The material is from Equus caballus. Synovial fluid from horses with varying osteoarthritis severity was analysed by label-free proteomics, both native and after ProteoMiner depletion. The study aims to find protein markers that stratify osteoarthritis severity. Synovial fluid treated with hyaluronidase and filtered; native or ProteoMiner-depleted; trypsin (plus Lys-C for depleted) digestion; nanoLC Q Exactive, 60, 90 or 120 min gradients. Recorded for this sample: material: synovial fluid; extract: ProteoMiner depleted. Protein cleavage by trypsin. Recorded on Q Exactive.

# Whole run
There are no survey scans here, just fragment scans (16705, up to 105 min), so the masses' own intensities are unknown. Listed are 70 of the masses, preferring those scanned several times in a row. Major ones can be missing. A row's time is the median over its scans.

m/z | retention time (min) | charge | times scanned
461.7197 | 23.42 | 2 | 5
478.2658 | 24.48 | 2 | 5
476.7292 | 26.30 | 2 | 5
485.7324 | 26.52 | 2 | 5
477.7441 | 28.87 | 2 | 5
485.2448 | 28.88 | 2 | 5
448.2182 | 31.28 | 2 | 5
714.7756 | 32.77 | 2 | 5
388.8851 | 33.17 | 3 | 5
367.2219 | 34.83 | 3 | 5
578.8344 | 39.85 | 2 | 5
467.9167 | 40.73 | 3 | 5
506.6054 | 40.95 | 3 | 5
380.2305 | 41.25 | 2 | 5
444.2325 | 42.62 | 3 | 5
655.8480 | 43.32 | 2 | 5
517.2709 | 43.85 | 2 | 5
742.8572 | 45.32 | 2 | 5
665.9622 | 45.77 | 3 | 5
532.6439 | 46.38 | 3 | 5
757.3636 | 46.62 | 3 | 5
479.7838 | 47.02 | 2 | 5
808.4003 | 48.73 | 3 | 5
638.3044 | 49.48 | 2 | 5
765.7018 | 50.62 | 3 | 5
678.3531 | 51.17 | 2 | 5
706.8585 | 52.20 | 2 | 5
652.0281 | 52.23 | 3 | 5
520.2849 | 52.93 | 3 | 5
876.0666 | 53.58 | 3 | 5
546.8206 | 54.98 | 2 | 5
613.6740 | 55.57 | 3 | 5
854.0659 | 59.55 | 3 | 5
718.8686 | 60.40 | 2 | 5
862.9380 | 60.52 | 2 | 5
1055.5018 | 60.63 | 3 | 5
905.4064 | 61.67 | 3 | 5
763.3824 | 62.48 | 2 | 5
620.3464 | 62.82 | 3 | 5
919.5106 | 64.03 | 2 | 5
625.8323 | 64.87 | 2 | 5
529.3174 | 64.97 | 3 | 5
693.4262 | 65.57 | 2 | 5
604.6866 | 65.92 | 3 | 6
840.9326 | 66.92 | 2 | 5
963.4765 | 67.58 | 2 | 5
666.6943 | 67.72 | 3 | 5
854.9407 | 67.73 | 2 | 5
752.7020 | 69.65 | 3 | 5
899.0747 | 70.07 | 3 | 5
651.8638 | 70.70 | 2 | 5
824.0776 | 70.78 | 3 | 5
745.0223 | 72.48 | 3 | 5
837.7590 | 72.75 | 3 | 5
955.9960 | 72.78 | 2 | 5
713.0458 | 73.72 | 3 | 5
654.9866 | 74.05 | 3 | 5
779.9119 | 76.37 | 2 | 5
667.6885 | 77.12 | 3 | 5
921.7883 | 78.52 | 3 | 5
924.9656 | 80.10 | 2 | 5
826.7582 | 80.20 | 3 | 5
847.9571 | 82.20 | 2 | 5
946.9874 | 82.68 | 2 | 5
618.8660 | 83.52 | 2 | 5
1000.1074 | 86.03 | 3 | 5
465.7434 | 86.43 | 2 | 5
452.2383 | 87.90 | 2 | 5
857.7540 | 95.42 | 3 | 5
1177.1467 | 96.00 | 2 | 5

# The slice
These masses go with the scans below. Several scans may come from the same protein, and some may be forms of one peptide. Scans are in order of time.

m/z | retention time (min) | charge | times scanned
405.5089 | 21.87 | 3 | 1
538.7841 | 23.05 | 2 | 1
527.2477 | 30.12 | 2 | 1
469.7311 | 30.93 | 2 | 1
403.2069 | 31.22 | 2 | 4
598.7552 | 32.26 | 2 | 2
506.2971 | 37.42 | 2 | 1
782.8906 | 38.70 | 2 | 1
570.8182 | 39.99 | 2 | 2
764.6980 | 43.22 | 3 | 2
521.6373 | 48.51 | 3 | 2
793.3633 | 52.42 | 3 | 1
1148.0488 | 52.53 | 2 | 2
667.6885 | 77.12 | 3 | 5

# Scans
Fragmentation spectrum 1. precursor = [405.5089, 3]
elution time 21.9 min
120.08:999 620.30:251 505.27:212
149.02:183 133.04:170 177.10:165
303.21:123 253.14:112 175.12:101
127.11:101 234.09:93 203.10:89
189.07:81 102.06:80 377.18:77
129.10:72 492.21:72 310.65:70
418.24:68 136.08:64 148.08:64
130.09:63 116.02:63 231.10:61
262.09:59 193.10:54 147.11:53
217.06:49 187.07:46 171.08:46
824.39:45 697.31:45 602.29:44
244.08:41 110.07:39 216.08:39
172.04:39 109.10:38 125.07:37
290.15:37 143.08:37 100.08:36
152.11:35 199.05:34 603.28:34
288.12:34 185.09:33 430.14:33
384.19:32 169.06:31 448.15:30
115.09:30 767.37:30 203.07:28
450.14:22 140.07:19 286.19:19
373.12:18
Fragment ions: 102.06 (E immonium); 120.08 (F immonium); 129.10 (y1-H2O); 130.09 (y1-NH3); 133.04 (a1); 147.11 (y1); 152.11 (y2²⁺); 169.06 (int. EG-H2O); 187.07 (int. EG); 203.07 (int. N[Deamidated]S); 203.10 (int. TE-CO); 231.10 (int. TE); 234.09 (a2); 244.08 (b2-H2O); 253.14 (y4²⁺); 262.09 (b2); 286.19 (y2-NH3); 288.12 (int. TEG); 303.21 (y2); 310.65 (y5²⁺); 373.12 (b3-H2O); 384.19 (y6²⁺); 418.24 (y3); 430.14 (b4-H2O); 448.15 (b4); 505.27 (y4); 602.29 (y5-H2O); 603.28 (y5-NH3); 620.30 (y5); 767.37 (y6); 824.39 (y7)
Hits:
#1 C[Carbamidomethyl]TEGFN[Deamidated]SDRK (prob. 99%)
Protein: Vitronectin (VTN, F6V881)

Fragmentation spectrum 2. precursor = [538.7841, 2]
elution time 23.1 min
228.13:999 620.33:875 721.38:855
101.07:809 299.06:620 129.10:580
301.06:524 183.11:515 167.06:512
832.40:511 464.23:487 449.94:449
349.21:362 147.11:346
Fragment ions: 101.07 (a2); 129.10 (y1-H2O); 147.11 (y1); 228.13 (b3); 349.21 (y3); 464.23 (y4); 620.33 (y6); 721.38 (y7); 832.40 (y8-NH3)
Hits:
#1 GAVQTGVDTTK (prob. 99%)
Protein: Perilipin-4 (PLIN4, A0A3Q2LFC7)

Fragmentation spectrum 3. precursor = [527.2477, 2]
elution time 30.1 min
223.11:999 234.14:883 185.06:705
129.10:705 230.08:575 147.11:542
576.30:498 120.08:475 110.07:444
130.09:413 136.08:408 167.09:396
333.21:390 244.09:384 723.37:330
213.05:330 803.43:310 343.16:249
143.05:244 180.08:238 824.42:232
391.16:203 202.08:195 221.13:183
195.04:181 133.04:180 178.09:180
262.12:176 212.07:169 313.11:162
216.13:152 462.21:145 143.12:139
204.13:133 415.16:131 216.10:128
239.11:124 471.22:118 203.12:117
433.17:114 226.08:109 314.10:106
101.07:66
Fragment ions: 101.07 (Q immonium); 120.08 (F immonium); 129.10 (y1-H2O); 130.09 (y1-NH3); 147.11 (y1); 202.08 (a2); 212.07 (b2-H2O); 213.05 (b2-NH3); 216.10 (int. NT); 216.13 (y2-H2O); 230.08 (b2); 234.14 (y2); 244.09 (int. N[Deamidated]Q); 313.11 (b3-H2O); 314.10 (b3-NH3); 333.21 (y3); 343.16 (int. N[Deamidated]QV); 391.16 (int. FN[Deamidated]Q); 576.30 (y5); 723.37 (y6); 824.42 (y7)
Hits:
#1 DNTFN[Deamidated]QVSK (prob. 55%)
#2 DNTFNQ[Deamidated]VSK (prob. 40%)
Protein: Fibrinogen alpha chain (FGA, A0A3Q2HTG2)

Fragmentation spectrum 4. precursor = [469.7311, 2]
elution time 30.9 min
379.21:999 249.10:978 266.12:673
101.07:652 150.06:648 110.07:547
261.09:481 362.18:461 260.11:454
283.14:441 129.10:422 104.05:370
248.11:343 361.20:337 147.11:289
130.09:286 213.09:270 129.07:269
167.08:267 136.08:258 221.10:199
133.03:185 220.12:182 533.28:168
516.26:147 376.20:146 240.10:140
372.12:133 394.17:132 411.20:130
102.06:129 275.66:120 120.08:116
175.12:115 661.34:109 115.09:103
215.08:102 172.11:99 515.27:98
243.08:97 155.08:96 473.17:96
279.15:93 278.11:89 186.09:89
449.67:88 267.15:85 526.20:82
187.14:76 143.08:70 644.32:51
Fragment ions: 101.07 (a1); 104.05 (M immonium); 110.07 (H immonium); 150.06 (y1); 155.08 (int. PG); 186.09 (int. GQ); 248.11 (b2-H2O); 249.10 (b2-NH3); 260.11 (y2-H2O); 261.09 (y2-NH3); 266.12 (b2); 267.15 (b5²⁺); 278.11 (y2); 283.14 (int. PGQ); 361.20 (b3-H2O); 362.18 (b3-NH3); 379.21 (b3); 411.20 (int. PGQQ); 515.27 (b5-H2O); 516.26 (b5-NH3); 533.28 (b5); 644.32 (b6-NH3); 661.34 (b6)
Hits:
#1 QHLPGQQM (prob. 99%)
Protein: Complement C3 (C3, A0A9L0RG95)

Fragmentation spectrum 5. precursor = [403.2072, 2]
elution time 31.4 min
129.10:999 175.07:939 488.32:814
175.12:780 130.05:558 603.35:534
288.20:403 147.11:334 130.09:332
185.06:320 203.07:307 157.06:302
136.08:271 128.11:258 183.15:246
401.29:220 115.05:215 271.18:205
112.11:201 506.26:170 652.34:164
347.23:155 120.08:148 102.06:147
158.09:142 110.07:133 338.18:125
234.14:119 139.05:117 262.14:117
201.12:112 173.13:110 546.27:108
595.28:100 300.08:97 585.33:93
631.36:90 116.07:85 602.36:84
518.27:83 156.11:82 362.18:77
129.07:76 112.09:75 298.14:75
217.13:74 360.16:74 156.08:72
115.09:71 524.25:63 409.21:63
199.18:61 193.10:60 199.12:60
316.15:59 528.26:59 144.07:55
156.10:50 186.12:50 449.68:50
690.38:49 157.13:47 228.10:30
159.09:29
Fragment ions: 112.09 (R-NH3 immonium); 158.09 (y1-NH3); 175.07 (a2); 175.12 (y1); 185.06 (b2-H2O); 203.07 (b2); 271.18 (y2-NH3); 288.20 (y2); 298.14 (int. DSI-H2O); 300.08 (b3-H2O); 316.15 (int. DSI); 401.29 (y3); 488.32 (y4); 585.33 (y5-H2O); 603.35 (y5)
Hits:
#1 SDDSILR (prob. 99%)
Protein: Small ribosomal subunit protein eS21 (RPS21, A0A3Q2LKV4)

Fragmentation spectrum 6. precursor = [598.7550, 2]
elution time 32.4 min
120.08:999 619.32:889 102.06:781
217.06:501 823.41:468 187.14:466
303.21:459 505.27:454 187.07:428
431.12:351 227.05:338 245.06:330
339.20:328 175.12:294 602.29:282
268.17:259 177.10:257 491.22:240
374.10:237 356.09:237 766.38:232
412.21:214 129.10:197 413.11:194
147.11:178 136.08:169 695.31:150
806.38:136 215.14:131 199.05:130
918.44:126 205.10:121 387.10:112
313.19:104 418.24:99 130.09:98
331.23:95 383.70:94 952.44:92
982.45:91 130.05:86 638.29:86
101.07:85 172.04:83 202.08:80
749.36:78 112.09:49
Fragment ions: none made
Hits: unassigned

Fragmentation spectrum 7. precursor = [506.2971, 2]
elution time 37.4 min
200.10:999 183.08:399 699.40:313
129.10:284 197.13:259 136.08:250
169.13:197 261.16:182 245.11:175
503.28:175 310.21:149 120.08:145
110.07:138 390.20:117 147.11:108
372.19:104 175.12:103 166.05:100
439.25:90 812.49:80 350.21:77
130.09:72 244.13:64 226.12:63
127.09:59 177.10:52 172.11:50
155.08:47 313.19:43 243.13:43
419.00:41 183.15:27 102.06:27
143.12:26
Fragment ions: 102.06 (E immonium); 129.10 (y1-H2O); 130.09 (y1-NH3); 147.11 (y1); 169.13 (int. PV-CO); 172.11 (a2); 183.08 (b2-NH3); 197.13 (int. PV); 200.10 (b2); 243.13 (int. IE); 244.13 (y2-NH3); 261.16 (y2); 310.21 (int. LPV); 313.19 (b3); 350.21 (y6²⁺); 372.19 (y3-H2O); 390.20 (y3); 439.25 (int. PVIE); 503.28 (y4); 699.40 (y6); 812.49 (y7)
Hits:
#1 AQLPVIENK (prob. 99%)
Protein: Plasminogen (PLG, A0A9L0SQ87)

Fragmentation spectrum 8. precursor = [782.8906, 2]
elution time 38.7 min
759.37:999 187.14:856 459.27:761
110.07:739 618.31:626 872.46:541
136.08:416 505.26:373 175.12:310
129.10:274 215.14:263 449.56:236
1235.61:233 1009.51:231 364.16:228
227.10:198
Fragment ions: 110.07 (H immonium); 175.12 (y1); 187.14 (a2); 215.14 (b2); 227.10 (int. PE); 364.16 (int. PEH); 459.27 (y4); 505.26 (y9²⁺); 618.31 (y11²⁺); 759.37 (y7); 872.46 (y8); 1009.51 (y9); 1235.61 (y11)
Hits:
#1 TLDPEHLGQN[Deamidated]GVQR (prob. 98%)
Protein: Complement C3 (C3, A0A9L0RG95)

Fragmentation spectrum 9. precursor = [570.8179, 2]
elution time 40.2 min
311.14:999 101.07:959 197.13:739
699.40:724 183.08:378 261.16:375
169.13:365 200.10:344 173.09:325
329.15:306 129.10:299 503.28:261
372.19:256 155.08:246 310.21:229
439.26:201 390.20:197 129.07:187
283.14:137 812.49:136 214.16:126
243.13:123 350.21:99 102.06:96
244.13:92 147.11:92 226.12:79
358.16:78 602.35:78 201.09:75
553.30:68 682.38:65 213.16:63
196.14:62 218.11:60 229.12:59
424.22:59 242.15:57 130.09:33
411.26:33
Compared with scan 7, this peptide measures about 129.04 Da heavier. Recurring here: that scan's y1, y2, y3, y4, y6, y6²⁺ and y7. Moved by the same mass: that scan's b2 to 329.15 (b3 here).
Fragment ions: 101.07 (Q immonium); 102.06 (a1); 129.10 (y1-H2O); 130.09 (y1-NH3); 147.11 (y1); 169.13 (int. PV-CO); 173.09 (a2); 183.08 (b2-H2O); 197.13 (int. PV); 200.10 (int. AQ); 201.09 (b2); 213.16 (int. VI); 214.16 (int. QL-CO); 242.15 (int. QL); 243.13 (int. IE); 244.13 (y2-NH3); 261.16 (y2); 310.21 (int. LPV); 311.14 (b3-H2O); 329.15 (b3); 350.21 (y6²⁺); 372.19 (y3-H2O); 390.20 (y3); 424.22 (b4-H2O); 439.26 (int. PVIE); 503.28 (y4); 553.30 (int. PVIEN); 602.35 (y5); 682.38 (y6-NH3); 699.40 (y6); 812.49 (y7)
Hits:
#1 EAQLPVIENK (prob. 99%)
Protein: Plasminogen (PLG, A0A9L0SQ87)

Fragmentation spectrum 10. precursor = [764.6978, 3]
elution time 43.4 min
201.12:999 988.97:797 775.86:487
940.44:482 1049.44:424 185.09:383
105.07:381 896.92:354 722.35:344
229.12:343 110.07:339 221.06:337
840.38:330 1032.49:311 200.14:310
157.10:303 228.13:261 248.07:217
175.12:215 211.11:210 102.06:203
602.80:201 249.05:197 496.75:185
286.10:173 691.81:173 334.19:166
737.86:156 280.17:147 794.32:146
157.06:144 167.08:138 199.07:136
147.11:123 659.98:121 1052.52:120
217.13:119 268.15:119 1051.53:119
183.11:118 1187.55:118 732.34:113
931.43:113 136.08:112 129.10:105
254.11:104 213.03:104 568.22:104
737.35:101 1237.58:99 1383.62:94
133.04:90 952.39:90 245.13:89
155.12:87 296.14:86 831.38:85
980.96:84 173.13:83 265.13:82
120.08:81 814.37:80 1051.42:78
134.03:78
Fragment ions: 102.06 (E immonium); 133.04 (C(cam) immonium); 136.08 (Y immonium); 157.10 (int. SP-CO); 167.08 (int. SP-H2O); 175.12 (y1); 185.09 (int. SP); 201.12 (a2); 211.11 (b2-H2O); 229.12 (b2); 248.07 (int. SC[Carbamidomethyl]); 496.75 (y8²⁺); 602.80 (y10²⁺); 732.34 (y12²⁺); 775.86 (y13²⁺); 831.38 (y14-H2O²⁺); 840.38 (y14²⁺); 896.92 (y15²⁺); 931.43 (y16-H2O²⁺); 940.44 (y16²⁺); 988.97 (y17²⁺); 1032.49 (y18²⁺); 1187.55 (y10-NH3)
Hits:
#1 N[Deamidated]LSPSLESC[Carbamidomethyl]VPDRGQQYQGR (prob. 75%)
#2 NLSPSLESC[Carbamidomethyl]VPDRGQQYQGR as its M+1 isotope (prob. 20%)
Protein: Prothrombin (F2, F7BFJ1)

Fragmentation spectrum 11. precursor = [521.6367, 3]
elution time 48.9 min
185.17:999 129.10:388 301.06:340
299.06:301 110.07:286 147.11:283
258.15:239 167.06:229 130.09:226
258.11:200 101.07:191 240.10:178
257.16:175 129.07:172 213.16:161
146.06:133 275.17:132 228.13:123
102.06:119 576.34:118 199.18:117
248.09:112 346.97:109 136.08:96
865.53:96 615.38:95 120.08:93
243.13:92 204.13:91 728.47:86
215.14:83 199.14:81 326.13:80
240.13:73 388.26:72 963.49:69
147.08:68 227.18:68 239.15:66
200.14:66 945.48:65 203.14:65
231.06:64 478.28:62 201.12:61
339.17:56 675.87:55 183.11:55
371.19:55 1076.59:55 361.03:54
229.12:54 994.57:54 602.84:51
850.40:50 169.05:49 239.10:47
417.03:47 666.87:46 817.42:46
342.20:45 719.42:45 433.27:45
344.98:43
Fragment ions: 101.07 (Q immonium); 102.06 (E immonium); 110.07 (H immonium); 129.10 (y1-H2O); 130.09 (y1-NH3); 147.11 (y1); 185.17 (a2); 213.16 (b2); 257.16 (y2-H2O); 258.15 (y2-NH3); 275.17 (y2); 342.20 (b3); 371.19 (int. IEQ); 388.26 (y3); 433.27 (y7²⁺); 478.28 (int. HINL); 602.84 (y10-NH3²⁺); 615.38 (y5); 666.87 (y11-H2O²⁺); 675.87 (y11²⁺); 728.47 (y6); 817.42 (b7-H2O); 865.53 (y7); 994.57 (y8)
Hits:
#1 VIEQVQ[Deamidated]HINLLQK (prob. 90%)
#2 VIEQ[Deamidated]VQHINLLQK (prob. 10%)
Protein: Fibrinogen alpha chain (FGA, A0A3Q2HTG2)

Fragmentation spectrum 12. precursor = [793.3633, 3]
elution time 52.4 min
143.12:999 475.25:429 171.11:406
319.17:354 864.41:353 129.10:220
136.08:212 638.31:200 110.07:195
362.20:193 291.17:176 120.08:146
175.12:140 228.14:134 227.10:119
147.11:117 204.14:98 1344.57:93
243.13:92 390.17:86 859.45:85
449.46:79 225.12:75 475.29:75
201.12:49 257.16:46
Fragment ions: 110.07 (H immonium); 120.08 (F immonium); 129.10 (y1-H2O); 136.08 (Y immonium); 143.12 (a2); 147.11 (y1); 171.11 (b2); 204.14 (y2); 227.10 (int. PE); 228.14 (b3); 291.17 (y3); 390.17 (int. PEY); 475.25 (y5); 638.31 (y6); 864.41 (y8)
Hits:
#1 GLGSDGFTDSHHFGVPEYPSSGK (prob. 90%)
Protein: Fibrinogen alpha chain (FGA, A0A3Q2HTG2)

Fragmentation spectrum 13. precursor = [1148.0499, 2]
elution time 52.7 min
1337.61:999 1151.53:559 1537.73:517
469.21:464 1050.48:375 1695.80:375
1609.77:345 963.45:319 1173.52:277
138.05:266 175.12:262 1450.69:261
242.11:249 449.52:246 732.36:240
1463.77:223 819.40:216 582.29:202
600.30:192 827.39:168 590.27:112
Fragment ions: 175.12 (y1); 242.11 (b3); 469.21 (b6-H2O); 582.29 (b7-H2O); 600.30 (b7); 732.36 (y8); 819.40 (y9); 827.39 (b10-H2O); 963.45 (y11); 1050.48 (y12); 1151.53 (y13); 1337.61 (y14); 1450.69 (y15); 1537.73 (y16); 1695.80 (y18)
Hits:
#1 PGSSGTLSASIWTSGSSGPGSASTR (prob. 90%)
Protein: Fibrinogen alpha chain (FGA, A0A3Q2HTG2)

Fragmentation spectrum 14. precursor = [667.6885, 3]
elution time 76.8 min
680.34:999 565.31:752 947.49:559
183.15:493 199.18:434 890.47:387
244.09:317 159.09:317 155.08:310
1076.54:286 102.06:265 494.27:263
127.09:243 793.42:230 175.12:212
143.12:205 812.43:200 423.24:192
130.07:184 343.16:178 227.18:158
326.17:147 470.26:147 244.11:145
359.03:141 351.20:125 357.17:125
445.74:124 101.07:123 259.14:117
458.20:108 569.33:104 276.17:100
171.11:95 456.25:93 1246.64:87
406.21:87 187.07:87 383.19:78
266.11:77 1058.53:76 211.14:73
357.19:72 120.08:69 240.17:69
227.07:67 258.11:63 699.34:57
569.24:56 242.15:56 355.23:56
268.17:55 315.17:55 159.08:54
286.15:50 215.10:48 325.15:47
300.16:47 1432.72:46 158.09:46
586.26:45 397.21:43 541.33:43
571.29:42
Fragment ions: 101.07 (Q immonium); 102.06 (E immonium); 120.08 (F immonium); 127.09 (int. GP-CO); 143.12 (int. GI-CO); 155.08 (int. GP); 158.09 (y1-NH3); 159.08 (int. EG-CO); 159.09 (W immonium); 171.11 (int. GI); 175.12 (y1); 183.15 (int. PI-CO); 187.07 (int. EG); 199.18 (a2); 211.14 (int. PI); 215.10 (int. DV); 227.18 (b2); 242.15 (int. IQ); 244.09 (int. QD); 244.11 (int. WG); 258.11 (int. DAA); 259.14 (y2-NH3); 268.17 (int. GPI); 276.17 (y2); 286.15 (int. VW); 300.16 (int. GIE); 326.17 (int. PID); 343.16 (int. QDV); 355.23 (b3); 357.17 (int. IQD); 357.19 (int. WGI); 383.19 (int. GPID); 397.21 (int. IEGP); 406.21 (y3-NH3); 423.24 (y3); 445.74 (y8²⁺); 456.25 (int. IQDV); 458.20 (int. DVWG); 470.26 (b4); 494.27 (y4); 541.33 (a5); 565.31 (y5); 569.33 (b5); 680.34 (y6); 793.42 (y7); 812.43 (b7); 890.47 (y8); 947.49 (y9); 1058.53 (y10-H2O); 1076.54 (y10); 1246.64 (y12); 1432.72 (y13)
Hits:
#1 LIQDVWGIEGPIDAAFTR (prob. 99%)
Protein: Vitronectin (VTN, F6V881)

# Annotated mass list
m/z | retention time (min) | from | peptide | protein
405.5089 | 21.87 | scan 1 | C[Carbamidomethyl]TEGFN[Deamidated]SDRK | VTN
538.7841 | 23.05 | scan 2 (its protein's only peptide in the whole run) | GAVQTGVDTTK | PLIN4 (rests on one peptide)
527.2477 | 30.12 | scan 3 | DNTFN[Deamidated]QVSK (site uncertain) | FGA
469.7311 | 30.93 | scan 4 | QHLPGQQM | Complement C3 (A0A9L0RG95)
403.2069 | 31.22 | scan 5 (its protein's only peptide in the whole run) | SDDSILR | RPS21 (rests on one peptide)
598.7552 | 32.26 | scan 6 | unknown | -
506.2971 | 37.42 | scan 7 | AQLPVIENK | PLG
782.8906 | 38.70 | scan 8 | TLDPEHLGQN[Deamidated]GVQR | Complement C3 (A0A9L0RG95)
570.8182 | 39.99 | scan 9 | EAQLPVIENK | PLG
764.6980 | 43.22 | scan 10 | N[Deamidated]LSPSLESC[Carbamidomethyl]VPDRGQQYQGR (uncertain) | Prothrombin (F7BFJ1)
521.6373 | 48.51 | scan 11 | VIEQVQ[Deamidated]HINLLQK (site uncertain) | FGA
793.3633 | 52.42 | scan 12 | GLGSDGFTDSHHFGVPEYPSSGK | FGA
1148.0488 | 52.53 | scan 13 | PGSSGTLSASIWTSGSSGPGSASTR | FGA
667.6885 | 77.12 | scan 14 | LIQDVWGIEGPIDAAFTR | VTN

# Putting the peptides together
- Scans 1 and 14: 2 peptides of Vitronectin (VTN, F6V881). These scans cover residues 28-37 and 199-216 of its 485 residues.
- Scans 3, 11, 12 and 13: 4 peptides of Fibrinogen alpha chain (FGA, A0A3Q2HTG2). These scans cover residues 121-129, 142-154, 387-411 and 640-662 of its 733 residues.
- Scans 4 and 8: 2 peptides of Complement C3 (C3, A0A9L0RG95). These scans cover residues 646-653 and 1019-1032 of its 1736 residues.
- Scans 7 and 9: 2 peptides of Plasminogen (PLG, A0A9L0SQ87). These scans cover residues 786-795 of its 878 residues.